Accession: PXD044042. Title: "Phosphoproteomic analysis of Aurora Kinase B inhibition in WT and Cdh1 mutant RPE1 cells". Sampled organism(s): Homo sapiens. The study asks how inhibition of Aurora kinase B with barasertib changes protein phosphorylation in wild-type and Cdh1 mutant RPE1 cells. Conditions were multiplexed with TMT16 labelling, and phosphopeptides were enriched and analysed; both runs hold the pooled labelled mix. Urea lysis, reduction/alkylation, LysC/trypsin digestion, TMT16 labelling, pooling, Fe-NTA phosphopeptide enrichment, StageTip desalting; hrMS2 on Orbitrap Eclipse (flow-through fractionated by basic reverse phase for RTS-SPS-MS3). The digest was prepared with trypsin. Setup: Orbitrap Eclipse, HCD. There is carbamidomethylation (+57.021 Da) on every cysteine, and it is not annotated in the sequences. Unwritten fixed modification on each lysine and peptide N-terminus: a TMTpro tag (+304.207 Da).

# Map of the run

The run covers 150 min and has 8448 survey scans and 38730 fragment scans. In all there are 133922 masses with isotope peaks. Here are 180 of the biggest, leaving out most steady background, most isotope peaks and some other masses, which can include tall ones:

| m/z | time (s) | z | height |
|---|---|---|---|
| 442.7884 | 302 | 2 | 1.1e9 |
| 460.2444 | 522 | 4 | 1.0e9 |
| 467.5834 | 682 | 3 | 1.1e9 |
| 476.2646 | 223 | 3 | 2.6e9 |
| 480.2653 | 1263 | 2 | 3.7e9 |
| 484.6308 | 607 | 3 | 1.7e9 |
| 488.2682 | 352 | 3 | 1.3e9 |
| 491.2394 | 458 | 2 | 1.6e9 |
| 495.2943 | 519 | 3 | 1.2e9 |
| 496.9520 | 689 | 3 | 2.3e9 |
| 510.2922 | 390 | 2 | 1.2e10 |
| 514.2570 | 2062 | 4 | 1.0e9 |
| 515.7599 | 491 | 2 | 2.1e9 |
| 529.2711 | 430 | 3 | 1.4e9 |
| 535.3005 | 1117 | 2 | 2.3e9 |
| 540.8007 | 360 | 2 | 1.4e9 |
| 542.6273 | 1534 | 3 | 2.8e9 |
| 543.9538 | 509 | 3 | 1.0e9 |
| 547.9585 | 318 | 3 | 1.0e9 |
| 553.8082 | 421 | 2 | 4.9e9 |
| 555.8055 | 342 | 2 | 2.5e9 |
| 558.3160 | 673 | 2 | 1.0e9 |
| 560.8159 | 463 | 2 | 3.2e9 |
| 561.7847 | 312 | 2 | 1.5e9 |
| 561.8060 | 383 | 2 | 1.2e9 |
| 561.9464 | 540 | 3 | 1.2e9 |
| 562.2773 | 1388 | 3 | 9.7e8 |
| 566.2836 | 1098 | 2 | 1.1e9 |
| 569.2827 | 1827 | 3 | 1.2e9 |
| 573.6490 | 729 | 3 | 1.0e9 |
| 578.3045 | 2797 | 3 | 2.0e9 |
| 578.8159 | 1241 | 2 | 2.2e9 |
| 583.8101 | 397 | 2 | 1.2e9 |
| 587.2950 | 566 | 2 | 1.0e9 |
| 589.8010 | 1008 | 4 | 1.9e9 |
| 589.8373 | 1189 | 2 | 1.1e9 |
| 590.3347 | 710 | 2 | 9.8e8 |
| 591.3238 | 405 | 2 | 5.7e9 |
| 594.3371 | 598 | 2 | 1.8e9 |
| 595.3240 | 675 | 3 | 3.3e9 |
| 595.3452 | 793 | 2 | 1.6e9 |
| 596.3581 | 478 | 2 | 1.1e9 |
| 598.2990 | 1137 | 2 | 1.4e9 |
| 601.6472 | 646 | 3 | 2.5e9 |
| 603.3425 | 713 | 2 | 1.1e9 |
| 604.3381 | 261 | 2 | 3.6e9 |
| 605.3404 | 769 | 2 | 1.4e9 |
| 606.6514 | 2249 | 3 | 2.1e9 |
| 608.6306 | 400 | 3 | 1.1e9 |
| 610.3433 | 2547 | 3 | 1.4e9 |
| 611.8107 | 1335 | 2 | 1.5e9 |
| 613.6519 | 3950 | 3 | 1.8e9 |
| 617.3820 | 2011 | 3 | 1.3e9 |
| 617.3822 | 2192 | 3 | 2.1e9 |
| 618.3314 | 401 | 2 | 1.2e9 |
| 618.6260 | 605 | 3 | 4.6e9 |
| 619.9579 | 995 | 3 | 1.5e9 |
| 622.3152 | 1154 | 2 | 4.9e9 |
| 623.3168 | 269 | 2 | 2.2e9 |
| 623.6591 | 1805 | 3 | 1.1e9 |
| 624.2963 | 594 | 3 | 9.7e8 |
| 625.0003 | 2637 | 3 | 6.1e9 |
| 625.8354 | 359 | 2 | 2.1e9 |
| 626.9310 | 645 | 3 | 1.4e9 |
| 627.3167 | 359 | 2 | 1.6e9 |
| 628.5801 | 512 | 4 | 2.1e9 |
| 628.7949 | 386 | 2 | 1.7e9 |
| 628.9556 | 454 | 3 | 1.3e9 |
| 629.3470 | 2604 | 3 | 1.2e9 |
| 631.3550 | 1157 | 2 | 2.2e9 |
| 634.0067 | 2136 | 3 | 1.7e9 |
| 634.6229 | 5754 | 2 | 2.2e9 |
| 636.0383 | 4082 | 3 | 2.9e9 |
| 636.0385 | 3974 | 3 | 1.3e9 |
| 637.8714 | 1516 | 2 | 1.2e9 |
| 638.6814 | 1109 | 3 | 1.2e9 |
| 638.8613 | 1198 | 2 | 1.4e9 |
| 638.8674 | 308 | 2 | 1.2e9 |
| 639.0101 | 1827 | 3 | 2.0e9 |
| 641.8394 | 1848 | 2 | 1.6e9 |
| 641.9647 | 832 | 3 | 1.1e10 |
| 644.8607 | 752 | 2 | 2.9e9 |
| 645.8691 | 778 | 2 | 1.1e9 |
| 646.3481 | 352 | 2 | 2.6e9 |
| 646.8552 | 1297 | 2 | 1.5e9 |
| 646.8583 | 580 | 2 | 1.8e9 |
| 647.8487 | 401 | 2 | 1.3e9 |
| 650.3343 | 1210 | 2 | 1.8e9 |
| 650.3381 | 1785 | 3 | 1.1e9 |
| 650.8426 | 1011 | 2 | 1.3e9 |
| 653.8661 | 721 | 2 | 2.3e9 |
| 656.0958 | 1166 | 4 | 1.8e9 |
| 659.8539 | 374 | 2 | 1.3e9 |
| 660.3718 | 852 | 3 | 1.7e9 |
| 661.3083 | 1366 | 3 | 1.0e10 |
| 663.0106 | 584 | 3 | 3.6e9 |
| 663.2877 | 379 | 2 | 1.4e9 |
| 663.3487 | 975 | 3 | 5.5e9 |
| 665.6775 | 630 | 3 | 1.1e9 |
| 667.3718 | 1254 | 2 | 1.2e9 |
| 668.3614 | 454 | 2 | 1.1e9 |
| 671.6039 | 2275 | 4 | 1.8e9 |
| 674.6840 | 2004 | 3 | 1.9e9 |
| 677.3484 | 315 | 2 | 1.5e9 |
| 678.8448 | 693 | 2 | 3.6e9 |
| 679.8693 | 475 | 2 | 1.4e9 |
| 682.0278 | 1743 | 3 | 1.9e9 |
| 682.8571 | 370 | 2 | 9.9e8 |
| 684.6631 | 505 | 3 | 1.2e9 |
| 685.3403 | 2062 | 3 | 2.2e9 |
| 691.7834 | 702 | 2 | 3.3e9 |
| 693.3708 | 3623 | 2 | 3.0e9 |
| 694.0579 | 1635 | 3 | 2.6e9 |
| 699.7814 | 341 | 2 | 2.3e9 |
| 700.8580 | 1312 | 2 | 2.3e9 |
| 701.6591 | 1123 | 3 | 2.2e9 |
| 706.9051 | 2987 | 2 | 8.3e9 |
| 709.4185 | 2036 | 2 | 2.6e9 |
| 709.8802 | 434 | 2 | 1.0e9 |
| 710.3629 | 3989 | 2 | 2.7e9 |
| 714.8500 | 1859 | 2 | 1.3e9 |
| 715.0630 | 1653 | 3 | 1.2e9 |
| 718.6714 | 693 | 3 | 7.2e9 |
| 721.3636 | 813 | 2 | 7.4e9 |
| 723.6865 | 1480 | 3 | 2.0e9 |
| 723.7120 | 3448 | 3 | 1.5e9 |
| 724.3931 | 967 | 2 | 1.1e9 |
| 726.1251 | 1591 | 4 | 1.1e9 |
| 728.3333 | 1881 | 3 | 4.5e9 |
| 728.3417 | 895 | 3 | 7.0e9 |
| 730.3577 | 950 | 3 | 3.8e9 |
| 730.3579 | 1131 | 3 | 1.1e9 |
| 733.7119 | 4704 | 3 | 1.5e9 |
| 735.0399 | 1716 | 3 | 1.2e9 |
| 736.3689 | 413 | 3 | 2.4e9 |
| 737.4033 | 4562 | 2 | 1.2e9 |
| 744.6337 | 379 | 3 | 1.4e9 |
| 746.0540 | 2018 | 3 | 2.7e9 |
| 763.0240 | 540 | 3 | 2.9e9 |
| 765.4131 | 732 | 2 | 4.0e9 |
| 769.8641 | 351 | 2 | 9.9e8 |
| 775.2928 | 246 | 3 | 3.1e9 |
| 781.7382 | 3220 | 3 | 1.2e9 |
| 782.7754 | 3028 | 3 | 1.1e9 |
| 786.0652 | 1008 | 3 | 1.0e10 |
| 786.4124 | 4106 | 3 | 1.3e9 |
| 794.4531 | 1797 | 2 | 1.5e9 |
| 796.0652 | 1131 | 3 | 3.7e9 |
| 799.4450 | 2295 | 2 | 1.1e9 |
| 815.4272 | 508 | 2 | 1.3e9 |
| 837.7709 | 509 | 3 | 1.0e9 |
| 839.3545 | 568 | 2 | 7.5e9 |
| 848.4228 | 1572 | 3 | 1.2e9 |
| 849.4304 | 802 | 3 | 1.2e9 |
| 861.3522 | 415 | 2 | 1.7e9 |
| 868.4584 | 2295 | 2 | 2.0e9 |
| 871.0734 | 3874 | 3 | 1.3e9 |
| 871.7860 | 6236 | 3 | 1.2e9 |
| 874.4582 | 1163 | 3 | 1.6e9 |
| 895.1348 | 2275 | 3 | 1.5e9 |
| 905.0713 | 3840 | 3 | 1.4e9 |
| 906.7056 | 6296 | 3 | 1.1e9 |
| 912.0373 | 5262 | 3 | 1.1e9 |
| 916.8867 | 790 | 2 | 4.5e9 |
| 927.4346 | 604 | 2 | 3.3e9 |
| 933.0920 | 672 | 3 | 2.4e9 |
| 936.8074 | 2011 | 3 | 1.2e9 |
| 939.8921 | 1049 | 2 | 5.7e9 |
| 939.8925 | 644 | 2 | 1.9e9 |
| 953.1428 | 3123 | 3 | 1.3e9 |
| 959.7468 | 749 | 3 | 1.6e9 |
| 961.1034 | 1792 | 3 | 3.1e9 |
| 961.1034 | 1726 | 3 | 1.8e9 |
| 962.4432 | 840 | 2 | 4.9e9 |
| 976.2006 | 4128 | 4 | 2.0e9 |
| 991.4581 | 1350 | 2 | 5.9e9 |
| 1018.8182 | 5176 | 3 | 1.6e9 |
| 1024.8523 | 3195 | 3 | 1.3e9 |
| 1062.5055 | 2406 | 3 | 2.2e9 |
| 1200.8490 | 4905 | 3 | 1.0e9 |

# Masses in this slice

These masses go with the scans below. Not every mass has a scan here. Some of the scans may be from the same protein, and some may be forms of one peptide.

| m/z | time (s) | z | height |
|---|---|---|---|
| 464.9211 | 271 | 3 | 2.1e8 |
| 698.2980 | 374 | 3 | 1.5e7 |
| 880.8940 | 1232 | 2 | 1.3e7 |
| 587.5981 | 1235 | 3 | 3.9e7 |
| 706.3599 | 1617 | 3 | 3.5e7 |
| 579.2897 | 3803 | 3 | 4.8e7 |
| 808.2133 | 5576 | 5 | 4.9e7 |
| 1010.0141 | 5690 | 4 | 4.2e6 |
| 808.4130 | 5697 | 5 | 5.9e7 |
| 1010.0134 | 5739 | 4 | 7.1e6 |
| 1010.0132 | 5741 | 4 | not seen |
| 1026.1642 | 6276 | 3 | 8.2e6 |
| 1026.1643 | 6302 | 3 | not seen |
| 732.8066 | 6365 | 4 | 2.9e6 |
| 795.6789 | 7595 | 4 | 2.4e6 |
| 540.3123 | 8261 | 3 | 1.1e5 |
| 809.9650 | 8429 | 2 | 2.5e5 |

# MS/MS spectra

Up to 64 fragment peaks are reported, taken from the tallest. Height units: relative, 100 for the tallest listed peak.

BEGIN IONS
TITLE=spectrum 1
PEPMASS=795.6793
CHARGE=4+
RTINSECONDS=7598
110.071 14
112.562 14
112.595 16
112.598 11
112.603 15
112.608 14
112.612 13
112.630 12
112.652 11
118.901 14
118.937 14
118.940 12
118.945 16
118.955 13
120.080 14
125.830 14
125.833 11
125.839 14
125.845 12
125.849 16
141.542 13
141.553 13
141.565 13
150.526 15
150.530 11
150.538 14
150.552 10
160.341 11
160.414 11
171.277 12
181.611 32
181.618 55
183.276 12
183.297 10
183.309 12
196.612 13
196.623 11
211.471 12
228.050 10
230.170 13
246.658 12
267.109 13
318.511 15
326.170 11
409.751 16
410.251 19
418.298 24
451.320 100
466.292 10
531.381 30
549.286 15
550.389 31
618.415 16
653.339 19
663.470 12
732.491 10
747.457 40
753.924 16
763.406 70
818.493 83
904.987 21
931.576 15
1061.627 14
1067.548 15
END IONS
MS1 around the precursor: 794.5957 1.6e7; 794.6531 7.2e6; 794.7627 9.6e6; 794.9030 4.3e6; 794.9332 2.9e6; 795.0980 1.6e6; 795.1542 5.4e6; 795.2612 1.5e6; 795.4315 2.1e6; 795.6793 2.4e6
Proposed sequence: ILSEALETLATEHHELEQS[+79.9663]LVK at M+1 (moderate) / ILSEALET[+79.9663]LATEHHELEQSLVK at M+1 (very low)
The peaks do not settle the modification site.
Identified fragments, taking the likeliest candidate:
- 451.320: y1
- 550.389: y2
- 663.470: y3
- 418.298: b1
- 531.381: b2
- 618.415: b3
- 747.457: b4
- 818.493: b5
- 931.576: b6
- 732.491: y4-H3PO4
- 110.071: imm H

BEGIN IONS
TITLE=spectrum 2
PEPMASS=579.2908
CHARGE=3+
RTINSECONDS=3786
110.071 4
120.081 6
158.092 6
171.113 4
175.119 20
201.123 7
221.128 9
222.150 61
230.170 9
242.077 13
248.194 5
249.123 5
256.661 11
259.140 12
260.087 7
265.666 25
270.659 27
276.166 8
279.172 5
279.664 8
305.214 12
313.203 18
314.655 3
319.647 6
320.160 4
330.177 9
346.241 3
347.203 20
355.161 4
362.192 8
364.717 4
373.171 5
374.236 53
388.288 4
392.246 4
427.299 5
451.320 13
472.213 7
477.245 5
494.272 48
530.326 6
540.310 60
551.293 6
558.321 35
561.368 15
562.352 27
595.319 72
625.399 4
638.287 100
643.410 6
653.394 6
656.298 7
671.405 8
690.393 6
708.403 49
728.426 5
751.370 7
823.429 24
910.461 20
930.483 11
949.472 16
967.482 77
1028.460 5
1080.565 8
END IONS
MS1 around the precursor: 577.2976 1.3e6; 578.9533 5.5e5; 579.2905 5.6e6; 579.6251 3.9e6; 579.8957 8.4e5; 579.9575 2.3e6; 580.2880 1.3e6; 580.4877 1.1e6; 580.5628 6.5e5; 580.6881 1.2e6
Proposed sequence: S[+79.9663]PSLGSDLTFATR (very high)
Identified fragments:
- 175.119: y1
- 276.166: y2
- 347.203: y3
- 494.272: y4
- 595.319: y5
- 708.403: y6
- 823.429: y7
- 910.461: y8
- 967.482: y9
- 1080.565: y10
- 472.213: b1
- 656.298: b3
- 1028.460: b7
- 158.092: y1-NH3
- 259.140: y2-NH3
- 330.177: y3-NH3
- 477.245: y4-NH3
- 690.393: y6-H2O
- 949.472: y9-H2O
- 558.321: b3-H3PO4
- 638.287: b3-H2O
- 671.405: b4-H3PO4
- 751.370: b4-H2O
- 728.426: b5-H3PO4
- 930.483: b7-H3PO4
- 171.113: LG internal
- 201.123: SL internal
- 221.128: TF-CO internal
- 242.077: GSD-H2O internal
- 249.123: TF internal
- 260.087: GSD internal
- 320.160: TFA internal
- 373.171: LGSD internal
- 120.081: imm F
- 305.214: whole tag

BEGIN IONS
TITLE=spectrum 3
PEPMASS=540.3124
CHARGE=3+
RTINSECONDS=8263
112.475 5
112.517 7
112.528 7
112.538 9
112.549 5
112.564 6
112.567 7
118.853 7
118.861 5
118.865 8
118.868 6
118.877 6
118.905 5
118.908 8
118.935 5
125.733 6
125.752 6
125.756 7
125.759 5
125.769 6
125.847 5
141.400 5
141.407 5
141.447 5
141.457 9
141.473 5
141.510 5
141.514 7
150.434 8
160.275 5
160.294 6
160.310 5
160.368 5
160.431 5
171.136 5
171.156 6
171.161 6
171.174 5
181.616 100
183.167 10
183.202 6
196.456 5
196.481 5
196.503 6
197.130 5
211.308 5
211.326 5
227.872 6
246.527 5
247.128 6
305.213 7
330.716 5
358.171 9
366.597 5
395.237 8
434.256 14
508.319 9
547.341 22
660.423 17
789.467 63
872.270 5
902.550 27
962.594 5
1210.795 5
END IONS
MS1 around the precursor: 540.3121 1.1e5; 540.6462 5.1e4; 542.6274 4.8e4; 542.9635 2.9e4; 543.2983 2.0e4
Proposed sequence: ELIEIISGAAALD (very high)
Identified fragments:
- 247.128: y2
- 434.256: b1
- 547.341: b2
- 660.423: b3
- 789.467: b4
- 902.550: b5
- 305.213: whole tag

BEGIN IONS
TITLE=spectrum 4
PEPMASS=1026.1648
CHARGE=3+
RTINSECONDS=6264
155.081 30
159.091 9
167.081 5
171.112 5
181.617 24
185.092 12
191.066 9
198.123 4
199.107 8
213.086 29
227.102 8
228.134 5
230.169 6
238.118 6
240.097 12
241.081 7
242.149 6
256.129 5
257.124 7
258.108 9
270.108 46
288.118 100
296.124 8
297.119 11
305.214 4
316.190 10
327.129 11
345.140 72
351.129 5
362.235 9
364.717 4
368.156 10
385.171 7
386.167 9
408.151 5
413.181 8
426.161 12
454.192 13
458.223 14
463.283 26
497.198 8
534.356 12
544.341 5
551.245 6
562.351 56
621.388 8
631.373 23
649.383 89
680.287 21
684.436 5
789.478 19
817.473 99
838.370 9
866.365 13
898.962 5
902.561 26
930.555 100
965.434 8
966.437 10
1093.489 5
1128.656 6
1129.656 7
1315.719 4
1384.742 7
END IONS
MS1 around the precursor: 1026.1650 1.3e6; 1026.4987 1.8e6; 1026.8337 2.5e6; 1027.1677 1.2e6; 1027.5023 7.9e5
Proposed sequence: GTVSPALPTGES[+79.9663]PEWVQEQGALLGPDG (high)
Identified fragments:
- 191.066: y2
- 288.118: y3
- 345.140: y4
- 458.223: y5
- 362.235: b1
- 463.283: b2
- 562.351: b3
- 649.383: b4
- 817.473: b6
- 930.555: b7
- 1128.656: b9
- 270.108: y3-H2O
- 327.129: y4-H2O
- 544.341: b3-H2O
- 631.373: b4-H2O
- 534.356: a3
- 621.388: a4
- 789.478: a6
- 902.561: a7
- 155.081: GP internal
- 167.081: SP-H2O internal
- 171.112: LG internal
- 185.092: SP internal
- 199.107: PT internal
- 213.086: PD internal
- 227.102: PE internal
- 228.134: VQ internal
- 238.118: SPA-H2O internal
- 240.097: QE-H2O internal
- 242.149: GAL internal
- 256.129: SPA internal
- 257.124: QGA internal
- 258.108: QE internal
- 368.156: QEQ-H2O internal
- 385.171: PTGE internal
- 386.167: QEQ internal
- 413.181: PEW internal
- 159.091: imm W
- 305.214: whole tag
- 1129.656: b9 isotope

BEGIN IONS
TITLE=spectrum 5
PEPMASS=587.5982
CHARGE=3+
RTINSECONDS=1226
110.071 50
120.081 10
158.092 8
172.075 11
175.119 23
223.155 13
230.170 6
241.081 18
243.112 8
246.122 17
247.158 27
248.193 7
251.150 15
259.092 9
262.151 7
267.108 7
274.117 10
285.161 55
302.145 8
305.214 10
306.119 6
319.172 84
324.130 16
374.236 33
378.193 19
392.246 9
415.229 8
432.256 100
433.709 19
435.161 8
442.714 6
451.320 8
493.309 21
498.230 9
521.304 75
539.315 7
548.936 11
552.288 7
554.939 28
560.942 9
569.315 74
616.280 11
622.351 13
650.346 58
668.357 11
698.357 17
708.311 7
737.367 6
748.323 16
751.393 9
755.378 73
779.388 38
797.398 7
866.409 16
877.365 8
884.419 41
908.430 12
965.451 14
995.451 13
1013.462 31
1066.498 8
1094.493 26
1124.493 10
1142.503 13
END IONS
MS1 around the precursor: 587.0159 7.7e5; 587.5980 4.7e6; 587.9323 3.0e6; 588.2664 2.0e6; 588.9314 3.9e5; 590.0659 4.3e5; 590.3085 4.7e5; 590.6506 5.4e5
Proposed sequence: S[+79.9663]FEEEGEHLGSR (very high)
Identified fragments:
- 175.119: y1
- 262.151: y2
- 319.172: y3
- 432.256: y4
- 569.315: y5
- 285.161: y5++
- 698.357: y6
- 755.378: y7
- 378.193: y7++
- 884.419: y8
- 442.714: y8++
- 1013.462: y9
- 1142.503: y10
- 748.323: b3
- 877.365: b4
- 158.092: y1-NH3
- 302.145: y3-NH3
- 415.229: y4-NH3
- 552.288: y5-NH3
- 737.367: y7-H2O
- 866.409: y8-H2O
- 433.709: y8-H2O++
- 995.451: y9-H2O
- 498.230: y9-H2O++
- 1124.493: y10-H2O
- 521.304: b2-H3PO4
- 650.346: b3-H3PO4
- 779.388: b4-H3PO4
- 908.430: b5-H3PO4
- 965.451: b6-H3PO4
- 1094.493: b7-H3PO4
- 616.280: b8-H3PO4++
- 554.939: prec-H3PO4+++
- 223.155: HL-CO internal
- 241.081: EE-H2O internal
- 251.150: HL internal
- 259.092: EE internal
- 267.108: EH internal
- 306.119: GEH-H2O internal
- 324.130: GEH internal
- 110.071: imm H
- 120.081: imm F
- 305.214: whole tag

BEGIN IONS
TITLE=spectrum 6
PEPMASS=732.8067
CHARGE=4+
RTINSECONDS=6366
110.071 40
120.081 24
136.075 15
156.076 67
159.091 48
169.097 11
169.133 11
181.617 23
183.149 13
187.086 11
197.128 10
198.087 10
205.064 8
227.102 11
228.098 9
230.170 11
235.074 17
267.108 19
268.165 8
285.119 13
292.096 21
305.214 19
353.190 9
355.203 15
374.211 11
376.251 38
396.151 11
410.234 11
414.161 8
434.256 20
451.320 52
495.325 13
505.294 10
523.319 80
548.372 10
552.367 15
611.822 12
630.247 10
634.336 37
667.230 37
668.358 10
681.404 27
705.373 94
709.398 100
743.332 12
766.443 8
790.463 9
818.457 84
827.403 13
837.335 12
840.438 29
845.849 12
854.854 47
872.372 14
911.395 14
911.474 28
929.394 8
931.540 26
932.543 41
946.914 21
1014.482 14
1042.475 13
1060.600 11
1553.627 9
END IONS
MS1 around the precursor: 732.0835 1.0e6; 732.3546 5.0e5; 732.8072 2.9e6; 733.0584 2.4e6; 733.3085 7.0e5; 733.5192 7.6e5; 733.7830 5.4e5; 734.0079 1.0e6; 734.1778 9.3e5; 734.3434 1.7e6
Proposed sequence: AFWMAIGGDRDEIEGLS[+79.9663]S[+79.9663]DEEH (high)
Identified fragments:
- 156.076: y1
- 285.119: y2
- 414.161: y3
- 376.251: b1
- 523.319: b2
- 709.398: b3
- 840.438: b4
- 911.474: b5
- 705.373: b10++
- 827.403: b12++
- 267.108: y2-H2O
- 396.151: y3-H2O
- 495.325: a2
- 681.404: a3
- 110.071: imm H
- 120.081: imm F
- 159.091: imm W
- 305.214: whole tag

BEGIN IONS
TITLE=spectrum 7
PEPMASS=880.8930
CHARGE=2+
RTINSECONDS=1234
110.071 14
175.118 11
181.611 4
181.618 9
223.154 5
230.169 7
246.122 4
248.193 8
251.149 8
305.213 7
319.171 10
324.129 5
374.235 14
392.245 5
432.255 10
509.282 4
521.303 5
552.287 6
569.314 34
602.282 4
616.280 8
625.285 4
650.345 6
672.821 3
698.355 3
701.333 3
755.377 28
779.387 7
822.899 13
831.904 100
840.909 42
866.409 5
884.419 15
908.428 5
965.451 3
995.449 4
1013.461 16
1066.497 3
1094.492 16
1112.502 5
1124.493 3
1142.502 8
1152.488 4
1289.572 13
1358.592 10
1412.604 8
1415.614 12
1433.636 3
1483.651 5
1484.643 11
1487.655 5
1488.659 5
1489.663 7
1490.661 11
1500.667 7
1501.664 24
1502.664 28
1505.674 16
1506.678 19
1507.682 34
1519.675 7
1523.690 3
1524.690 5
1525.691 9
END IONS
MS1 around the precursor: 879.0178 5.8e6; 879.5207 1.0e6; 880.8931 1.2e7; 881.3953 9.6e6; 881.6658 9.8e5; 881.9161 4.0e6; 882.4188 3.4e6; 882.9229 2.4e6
The same neutral mass as scan 5, at another charge and at about the same time. Shared peaks include that scan's y3, y4, y5, y6, y7, y8, y9 and y10.
Proposed sequence: S[+79.9663]FEEEGEHLGSR (very high)
Identified fragments:
- 175.118: y1
- 319.171: y3
- 432.255: y4
- 569.314: y5
- 698.355: y6
- 755.377: y7
- 884.419: y8
- 1013.461: y9
- 1142.502: y10
- 1289.572: y11
- 552.287: y5-NH3
- 866.409: y8-H2O
- 995.449: y9-H2O
- 1124.493: y10-H2O
- 521.303: b2-H3PO4
- 650.345: b3-H3PO4
- 779.387: b4-H3PO4
- 908.428: b5-H3PO4
- 965.451: b6-H3PO4
- 1094.492: b7-H3PO4
- 616.280: b8-H3PO4++
- 672.821: b9-H3PO4++
- 701.333: b10-H3PO4++
- 831.904: prec-H3PO4++
- 223.154: HL-CO internal
- 251.149: HL internal
- 324.129: GEH internal
- 110.071: imm H
- 305.213: whole tag

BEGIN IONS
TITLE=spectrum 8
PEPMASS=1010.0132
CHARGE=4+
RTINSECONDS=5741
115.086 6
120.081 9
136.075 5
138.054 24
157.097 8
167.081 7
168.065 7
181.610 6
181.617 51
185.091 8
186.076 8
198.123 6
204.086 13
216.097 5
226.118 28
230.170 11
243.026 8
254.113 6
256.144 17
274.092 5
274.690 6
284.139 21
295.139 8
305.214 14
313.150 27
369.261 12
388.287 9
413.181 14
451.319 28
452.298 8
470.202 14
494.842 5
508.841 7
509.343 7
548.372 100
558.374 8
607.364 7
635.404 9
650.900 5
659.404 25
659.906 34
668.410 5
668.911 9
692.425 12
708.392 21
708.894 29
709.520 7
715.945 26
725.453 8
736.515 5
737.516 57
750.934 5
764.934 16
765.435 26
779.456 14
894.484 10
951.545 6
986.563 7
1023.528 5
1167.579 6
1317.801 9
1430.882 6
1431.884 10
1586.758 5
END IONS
Proposed sequence: KPS[+79.9663]LVSDLPWEGAAPQSPSFSGSEDSGSPK (high)
Identified fragments:
- 451.319: y1
- 548.372: y2
- 274.690: y2++
- 635.404: y3
- 692.425: y4
- 779.456: y5
- 894.484: y6
- 1023.528: y7
- 1167.579: y9
- 737.516: b1
- 369.261: b1++
- 607.364: b5++
- 708.392: b7++
- 764.934: b8++
- 452.298: b3-H3PO4++
- 508.841: b4-H3PO4++
- 558.374: b5-H3PO4++
- 1317.801: b7-H3PO4
- 659.404: b7-H3PO4++
- 1430.882: b8-H3PO4
- 715.945: b8-H3PO4++
- 709.520: a1
- 157.097: SP-CO internal
- 167.081: SP-H2O internal
- 185.091: SP internal
- 198.123: PQ-CO internal
- 216.097: QS internal
- 226.118: PQ internal
- 256.144: PW-CO internal
- 284.139: PW internal
- 295.139: PQS-H2O internal
- 313.150: PQS internal
- 413.181: PWE internal
- 470.202: PWEG internal
- 120.081: imm F
- 305.214: whole tag
- 509.343: b4-H3PO4++ isotope
- 659.906: b7-H3PO4++ isotope
- 708.894: b7++ isotope
- 765.435: b8++ isotope

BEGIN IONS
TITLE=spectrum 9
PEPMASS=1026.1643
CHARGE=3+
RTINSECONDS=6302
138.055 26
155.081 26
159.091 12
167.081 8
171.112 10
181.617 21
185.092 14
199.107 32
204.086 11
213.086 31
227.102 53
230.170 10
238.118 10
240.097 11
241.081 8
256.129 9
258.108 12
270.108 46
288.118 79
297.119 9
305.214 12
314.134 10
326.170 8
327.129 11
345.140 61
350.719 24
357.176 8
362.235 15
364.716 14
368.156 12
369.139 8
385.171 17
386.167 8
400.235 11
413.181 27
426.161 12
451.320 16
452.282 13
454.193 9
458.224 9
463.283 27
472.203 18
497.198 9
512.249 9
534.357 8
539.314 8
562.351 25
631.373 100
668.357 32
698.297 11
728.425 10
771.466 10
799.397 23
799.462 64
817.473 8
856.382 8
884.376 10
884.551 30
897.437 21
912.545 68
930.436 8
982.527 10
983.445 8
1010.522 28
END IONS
Same precursor as scan 4. A modification may sit on another residue here, which would move the fragments between the two sites. Shared peaks include that scan's b1, b2, b3, y3, y4 and y5.
Proposed sequence: GTVS[+79.9663]PALPTGESPEWVQEQGALLGPDG (high)
Identified fragments:
- 288.118: y3
- 345.140: y4
- 458.224: y5
- 362.235: b1
- 463.283: b2
- 562.351: b3
- 897.437: b6
- 1010.522: b7
- 270.108: y3-H2O
- 327.129: y4-H2O
- 631.373: b4-H3PO4
- 728.425: b5-H3PO4
- 799.462: b6-H3PO4
- 912.545: b7-H3PO4
- 534.357: a3
- 982.527: a7
- 155.081: GP internal
- 167.081: SP-H2O internal
- 171.112: LG internal
- 185.092: SP internal
- 199.107: PT internal
- 213.086: PD internal
- 227.102: PE internal
- 238.118: PTG-H2O internal
- 240.097: QE-H2O internal
- 256.129: PTG internal
- 258.108: QE internal
- 314.134: ESP internal
- 357.176: VQE internal
- 368.156: QEQ-H2O internal
- 385.171: PTGE internal
- 386.167: QEQ internal
- 413.181: PEW internal
- 472.203: PTGES internal
- 512.249: PEWV internal
- 159.091: imm W
- 305.214: whole tag

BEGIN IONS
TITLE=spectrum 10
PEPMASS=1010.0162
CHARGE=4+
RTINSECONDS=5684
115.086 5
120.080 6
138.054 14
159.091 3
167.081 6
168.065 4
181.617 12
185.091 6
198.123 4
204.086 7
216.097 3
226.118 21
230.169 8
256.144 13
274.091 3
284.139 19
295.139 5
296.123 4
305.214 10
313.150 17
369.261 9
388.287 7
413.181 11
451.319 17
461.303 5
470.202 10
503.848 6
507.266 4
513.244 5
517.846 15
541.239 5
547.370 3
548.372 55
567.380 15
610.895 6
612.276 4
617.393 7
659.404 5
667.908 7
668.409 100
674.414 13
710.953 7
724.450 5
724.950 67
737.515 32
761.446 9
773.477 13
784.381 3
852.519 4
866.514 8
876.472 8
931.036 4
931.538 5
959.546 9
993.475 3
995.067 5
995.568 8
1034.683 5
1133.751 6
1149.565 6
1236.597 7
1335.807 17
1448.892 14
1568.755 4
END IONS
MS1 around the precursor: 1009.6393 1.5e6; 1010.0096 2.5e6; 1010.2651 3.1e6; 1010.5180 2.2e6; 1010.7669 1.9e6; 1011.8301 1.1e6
The same precursor as scan 8. A modification may sit on another residue here, which would move the fragments between the two sites. The peaks in common include that scan's b1, b1++, y1 and y2.
Proposed sequence: KPSLVSDLPWEGAAPQSPSFSGSEDSGS[+79.9663]PK (very high)
Identified fragments:
- 451.319: y1
- 548.372: y2
- 737.515: b1
- 369.261: b1++
- 461.303: b3++
- 1034.683: b4
- 517.846: b4++
- 1133.751: b5
- 567.380: b5++
- 610.895: b6++
- 1335.807: b7
- 668.409: b7++
- 1448.892: b8
- 724.950: b8++
- 773.477: b9++
- 866.514: b10++
- 931.036: b11++
- 959.546: b12++
- 995.067: b13++
- 617.393: y3-H3PO4
- 674.414: y4-H3PO4
- 761.446: y5-H3PO4
- 876.472: y6-H3PO4
- 1149.565: y9-H3PO4
- 1236.597: y10-H3PO4
- 784.381: y13-H3PO4++
- 659.404: b7-H2O++
- 167.081: PS-H2O internal
- 185.091: PS internal
- 198.123: PQ-CO internal
- 216.097: QS internal
- 226.118: PQ internal
- 256.144: PW-CO internal
- 284.139: PW internal
- 295.139: PQS-H2O internal
- 313.150: PQS internal
- 413.181: PWE internal
- 470.202: PWEG internal
- 541.239: PWEGA internal
- 612.276: PWEGAA internal
- 120.080: imm F
- 159.091: imm W
- 305.214: whole tag
- 931.538: b11++ isotope
- 995.568: b13++ isotope

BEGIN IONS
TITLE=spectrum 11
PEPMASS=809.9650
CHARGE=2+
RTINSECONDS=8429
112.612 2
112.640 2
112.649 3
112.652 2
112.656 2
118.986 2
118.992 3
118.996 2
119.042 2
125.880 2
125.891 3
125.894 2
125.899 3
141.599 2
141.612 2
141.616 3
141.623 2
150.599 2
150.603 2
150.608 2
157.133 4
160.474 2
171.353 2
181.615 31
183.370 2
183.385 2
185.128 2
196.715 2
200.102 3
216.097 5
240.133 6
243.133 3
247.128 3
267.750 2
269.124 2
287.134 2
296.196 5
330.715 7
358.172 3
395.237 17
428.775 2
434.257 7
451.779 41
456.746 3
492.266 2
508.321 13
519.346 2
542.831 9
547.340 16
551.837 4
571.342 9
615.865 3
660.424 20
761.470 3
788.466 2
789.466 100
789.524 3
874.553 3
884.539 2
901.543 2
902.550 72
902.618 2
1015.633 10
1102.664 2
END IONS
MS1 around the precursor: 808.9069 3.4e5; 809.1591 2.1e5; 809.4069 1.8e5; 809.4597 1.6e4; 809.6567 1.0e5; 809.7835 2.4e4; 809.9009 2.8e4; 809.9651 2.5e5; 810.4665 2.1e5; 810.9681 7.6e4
The same neutral mass as scan 3, at another charge, but 3 min later. Shared peaks include that scan's b1, b2, b3, b4, b5 and y2.
Proposed sequence: ELIEIISGAAALD (very high)
Identified fragments:
- 247.128: y2
- 434.257: b1
- 547.340: b2
- 660.424: b3
- 789.466: b4
- 902.550: b5
- 1015.633: b6
- 1102.664: b7
- 884.539: b5-H2O
- 519.346: a2
- 761.470: a4
- 874.553: a5
- 157.133: AL-CO internal
- 185.128: AL internal
- 200.102: GAA internal
- 216.097: SGA internal
- 243.133: IE internal
- 287.134: SGAA internal

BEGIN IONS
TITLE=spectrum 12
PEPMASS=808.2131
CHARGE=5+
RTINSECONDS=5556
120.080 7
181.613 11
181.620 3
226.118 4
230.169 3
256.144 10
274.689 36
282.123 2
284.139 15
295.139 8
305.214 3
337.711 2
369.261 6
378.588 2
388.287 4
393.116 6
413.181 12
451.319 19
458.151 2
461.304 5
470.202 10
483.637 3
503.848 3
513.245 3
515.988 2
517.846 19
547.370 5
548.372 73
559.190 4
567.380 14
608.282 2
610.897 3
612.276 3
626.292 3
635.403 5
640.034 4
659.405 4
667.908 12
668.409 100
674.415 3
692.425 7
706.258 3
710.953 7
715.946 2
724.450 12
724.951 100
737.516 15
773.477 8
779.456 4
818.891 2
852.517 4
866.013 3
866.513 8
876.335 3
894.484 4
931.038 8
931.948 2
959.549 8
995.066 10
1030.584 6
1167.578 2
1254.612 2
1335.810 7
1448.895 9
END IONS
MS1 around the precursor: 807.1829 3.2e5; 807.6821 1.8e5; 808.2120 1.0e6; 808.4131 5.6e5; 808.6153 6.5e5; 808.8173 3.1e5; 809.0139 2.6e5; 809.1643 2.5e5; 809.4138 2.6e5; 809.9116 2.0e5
Same neutral mass as scan 8, in a different charge state, but 3 min earlier. A modification may sit on another residue here, which would move the fragments between the two sites. The peaks in common include that scan's y1, y2, y2++, y3, y4, y5, y6 and y9.
Proposed sequence: KPSLVSDLPWEGAAPQS[+79.9663]PSFSGSEDSGSPK (moderate) / KPSLVSDLPWEGAAPQSPS[+79.9663]FSGSEDSGSPK (very low)
The peaks do not settle the modification site.
Identified fragments, taking the likeliest candidate:
- 451.319: y1
- 548.372: y2
- 274.689: y2++
- 635.403: y3
- 692.425: y4
- 779.456: y5
- 894.484: y6
- 1167.578: y9
- 1254.612: y10
- 737.516: b1
- 369.261: b1++
- 461.304: b3++
- 517.846: b4++
- 567.380: b5++
- 610.897: b6++
- 1335.810: b7
- 668.409: b7++
- 1448.895: b8
- 724.951: b8++
- 773.477: b9++
- 866.513: b10++
- 931.038: b11++
- 959.549: b12++
- 995.066: b13++
- 1030.584: b14++
- 674.415: y4-H2O
- 337.711: y4-H2O++
- 659.405: b7-H2O++
- 715.946: b8-H2O++
- 226.118: PQ internal
- 256.144: PW-CO internal
- 284.139: PW internal
- 393.116: PQS[+79.9663] internal
- 413.181: PWE internal
- 470.202: PWEG internal
- 612.276: PWEGAA internal
- 120.080: imm F
- 305.214: whole tag

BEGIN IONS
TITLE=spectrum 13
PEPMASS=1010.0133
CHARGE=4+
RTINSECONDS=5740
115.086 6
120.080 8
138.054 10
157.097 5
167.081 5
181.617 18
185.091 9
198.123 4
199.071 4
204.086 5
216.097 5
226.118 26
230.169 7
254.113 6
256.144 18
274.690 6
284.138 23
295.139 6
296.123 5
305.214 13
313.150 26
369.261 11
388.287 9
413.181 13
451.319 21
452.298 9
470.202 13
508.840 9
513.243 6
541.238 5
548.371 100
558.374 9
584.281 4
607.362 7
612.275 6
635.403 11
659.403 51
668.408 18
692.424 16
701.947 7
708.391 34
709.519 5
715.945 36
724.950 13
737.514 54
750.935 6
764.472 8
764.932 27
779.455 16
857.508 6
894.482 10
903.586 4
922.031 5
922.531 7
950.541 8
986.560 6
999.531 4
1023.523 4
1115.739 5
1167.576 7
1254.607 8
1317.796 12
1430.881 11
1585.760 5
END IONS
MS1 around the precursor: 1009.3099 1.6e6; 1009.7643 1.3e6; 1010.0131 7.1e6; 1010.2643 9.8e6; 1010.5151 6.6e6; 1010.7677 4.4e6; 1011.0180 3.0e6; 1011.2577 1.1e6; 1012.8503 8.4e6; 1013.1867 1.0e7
The same precursor as scan 8 and at about the same time. Recurring here: that scan's y2, y2++, y3, y4, y5, y6, y7 and y9.
Proposed sequence: KPS[+79.9663]LVSDLPWEGAAPQSPSFSGSEDSGSPK (very high)
Identified fragments:
- 451.319: y1
- 548.371: y2
- 274.690: y2++
- 635.403: y3
- 692.424: y4
- 779.455: y5
- 894.482: y6
- 1023.523: y7
- 1167.576: y9
- 1254.607: y10
- 1585.760: y13
- 737.514: b1
- 369.261: b1++
- 607.362: b5++
- 708.391: b7++
- 764.932: b8++
- 999.531: b12++
- 903.586: b3-H3PO4
- 452.298: b3-H3PO4++
- 508.840: b4-H3PO4++
- 1115.739: b5-H3PO4
- 558.374: b5-H3PO4++
- 1317.796: b7-H3PO4
- 659.403: b7-H3PO4++
- 1430.881: b8-H3PO4
- 715.945: b8-H3PO4++
- 764.472: b9-H3PO4++
- 857.508: b10-H3PO4++
- 922.031: b11-H3PO4++
- 950.541: b12-H3PO4++
- 709.519: a1
- 157.097: SP-CO internal
- 167.081: SP-H2O internal
- 185.091: SP internal
- 198.123: PQ-CO internal
- 216.097: QS internal
- 226.118: PQ internal
- 256.144: PW-CO internal
- 284.138: PW internal
- 295.139: PQS-H2O internal
- 313.150: PQS internal
- 413.181: PWE internal
- 470.202: PWEG internal
- 541.238: PWEGA internal
- 612.275: PWEGAA internal
- 120.080: imm F
- 305.214: whole tag
- 922.531: b11-H3PO4++ isotope

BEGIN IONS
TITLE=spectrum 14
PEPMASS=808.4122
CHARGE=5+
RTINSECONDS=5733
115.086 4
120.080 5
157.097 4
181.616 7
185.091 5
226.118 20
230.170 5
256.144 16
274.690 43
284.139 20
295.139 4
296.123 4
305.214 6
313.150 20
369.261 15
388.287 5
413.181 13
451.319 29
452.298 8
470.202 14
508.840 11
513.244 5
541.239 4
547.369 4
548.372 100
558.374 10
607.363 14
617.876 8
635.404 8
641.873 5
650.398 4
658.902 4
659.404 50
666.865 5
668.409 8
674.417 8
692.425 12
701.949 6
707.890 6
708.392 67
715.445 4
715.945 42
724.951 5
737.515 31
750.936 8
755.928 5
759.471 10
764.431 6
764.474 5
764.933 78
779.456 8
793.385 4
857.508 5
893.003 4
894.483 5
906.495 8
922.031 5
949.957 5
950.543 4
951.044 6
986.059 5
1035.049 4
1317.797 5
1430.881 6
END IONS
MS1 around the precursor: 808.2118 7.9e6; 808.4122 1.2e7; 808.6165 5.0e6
Proposed sequence: KPS[+79.9663]LVSDLPWEGAAPQSPSFSGSEDSGSPK at M+1 (high)
Identified fragments:
- 451.319: y1
- 548.372: y2
- 274.690: y2++
- 635.404: y3
- 692.425: y4
- 779.456: y5
- 894.483: y6
- 793.385: y13++
- 737.515: b1
- 369.261: b1++
- 607.363: b5++
- 708.392: b7++
- 764.933: b8++
- 906.495: b10++
- 1035.049: b13++
- 674.417: y4-H2O
- 452.298: b3-H3PO4++
- 508.840: b4-H3PO4++
- 558.374: b5-H3PO4++
- 641.873: b6-H2O++
- 1317.797: b7-H3PO4
- 659.404: b7-H3PO4++
- 1430.881: b8-H3PO4
- 715.945: b8-H3PO4++
- 755.928: b8-H2O++
- 764.474: b9-H3PO4++
- 857.508: b10-H3PO4++
- 922.031: b11-H3PO4++
- 950.543: b12-H3PO4++
- 986.059: b13-H3PO4++
- 157.097: SP-CO internal
- 185.091: SP internal
- 226.118: PQ internal
- 256.144: PW-CO internal
- 284.139: PW internal
- 295.139: PQS-H2O internal
- 313.150: PQS internal
- 413.181: PWE internal
- 470.202: PWEG internal
- 541.239: PWEGA internal
- 120.080: imm F
- 305.214: whole tag
- 951.044: b12-H3PO4++ isotope

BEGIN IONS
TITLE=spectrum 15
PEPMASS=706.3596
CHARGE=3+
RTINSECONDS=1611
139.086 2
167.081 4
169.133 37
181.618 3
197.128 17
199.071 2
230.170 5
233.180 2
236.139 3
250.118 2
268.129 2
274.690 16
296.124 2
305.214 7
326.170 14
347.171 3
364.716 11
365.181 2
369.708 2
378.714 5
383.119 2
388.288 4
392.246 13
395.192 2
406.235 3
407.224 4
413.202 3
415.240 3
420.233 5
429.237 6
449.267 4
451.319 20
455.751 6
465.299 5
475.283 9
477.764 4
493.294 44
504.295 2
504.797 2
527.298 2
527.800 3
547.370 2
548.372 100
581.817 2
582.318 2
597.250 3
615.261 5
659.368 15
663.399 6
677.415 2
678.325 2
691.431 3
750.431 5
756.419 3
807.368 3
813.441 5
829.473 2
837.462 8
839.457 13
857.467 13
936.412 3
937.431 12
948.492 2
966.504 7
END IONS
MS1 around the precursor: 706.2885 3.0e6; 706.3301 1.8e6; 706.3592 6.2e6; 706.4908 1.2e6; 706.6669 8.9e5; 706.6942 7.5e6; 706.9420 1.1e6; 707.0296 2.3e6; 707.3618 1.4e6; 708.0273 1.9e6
Proposed sequence: STPS[+79.9663]PTPVESSDPK (very high)
Identified fragments:
- 451.319: y1
- 548.372: y2
- 274.690: y2++
- 663.399: y3
- 750.431: y4
- 837.462: y5
- 966.504: y6
- 581.817: y8++
- 392.246: b1
- 493.294: b2
- 948.492: y6-H2O
- 475.283: b2-H2O
- 659.368: b4-H3PO4
- 756.419: b5-H3PO4
- 857.467: b6-H3PO4
- 937.431: b6-H2O
- 465.299: a2
- 169.133: PV-CO internal
- 197.128: PV internal
- 326.170: PVE internal
- 413.202: PVES internal
- 615.261: PVESSD internal
- 305.214: whole tag
- 582.318: y8++ isotope

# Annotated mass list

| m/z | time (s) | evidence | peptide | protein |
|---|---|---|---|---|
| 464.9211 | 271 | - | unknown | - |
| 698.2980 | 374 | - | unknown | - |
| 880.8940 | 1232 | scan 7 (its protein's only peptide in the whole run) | S[+79.9663]FEEEGEHLGSR | OSBPL1A (rests on one peptide) |
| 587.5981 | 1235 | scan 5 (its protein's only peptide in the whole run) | S[+79.9663]FEEEGEHLGSR | OSBPL1A (rests on one peptide) |
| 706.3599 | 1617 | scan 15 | STPS[+79.9663]PTPVESSDPK | ZNF358 |
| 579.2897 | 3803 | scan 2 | S[+79.9663]PSLGSDLTFATR | SNTB2 |
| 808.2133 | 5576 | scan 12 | KPSLVSDLPWEGAAPQS[+79.9663]PSFSGSEDSGSPK (site uncertain) | SNTB2 |
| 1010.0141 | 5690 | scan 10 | KPSLVSDLPWEGAAPQSPSFSGSEDSGS[+79.9663]PK | SNTB2 |
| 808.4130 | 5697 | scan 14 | KPS[+79.9663]LVSDLPWEGAAPQSPSFSGSEDSGSPK at M+1 | SNTB2 |
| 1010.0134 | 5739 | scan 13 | KPS[+79.9663]LVSDLPWEGAAPQSPSFSGSEDSGSPK | SNTB2 |
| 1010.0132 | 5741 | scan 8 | KPS[+79.9663]LVSDLPWEGAAPQSPSFSGSEDSGSPK | SNTB2 |
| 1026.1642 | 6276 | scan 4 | GTVSPALPTGES[+79.9663]PEWVQEQGALLGPDG | ZNF358 |
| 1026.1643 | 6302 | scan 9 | GTVS[+79.9663]PALPTGESPEWVQEQGALLGPDG | ZNF358 |
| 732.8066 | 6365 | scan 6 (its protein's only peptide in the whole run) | AFWMAIGGDRDEIEGLS[+79.9663]S[+79.9663]DEEH | AAGAB (rests on one peptide) |
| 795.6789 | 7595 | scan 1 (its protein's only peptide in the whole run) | ILSEALETLATEHHELEQS[+79.9663]LVK at M+1 (site uncertain) | OSBPL1A (rests on one peptide) |
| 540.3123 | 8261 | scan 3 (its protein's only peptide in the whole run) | ELIEIISGAAALD | ATP5F1C (rests on one peptide) |
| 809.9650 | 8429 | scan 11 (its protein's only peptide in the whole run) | ELIEIISGAAALD | ATP5F1C (rests on one peptide) |

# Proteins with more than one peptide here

- Scans 1, 5 and 7: 2 peptides of Oxysterol-binding protein-related protein 1 (OSBPL1A, Q9BXW6). These scans cover residues 442-463 and 499-510 of its 950 residues.
- Scans 2, 8, 10, 12, 13 and 14: 2 peptides of Beta-2-syntrophin (SNTB2, Q13425). These scans cover residues 206-235 and 393-405 of its 540 residues.
- Scans 4, 9 and 15: 2 peptides of Zinc finger protein 358 (ZNF358, Q9NW07). These scans cover residues 484-497 and 542-568 of its 568 residues.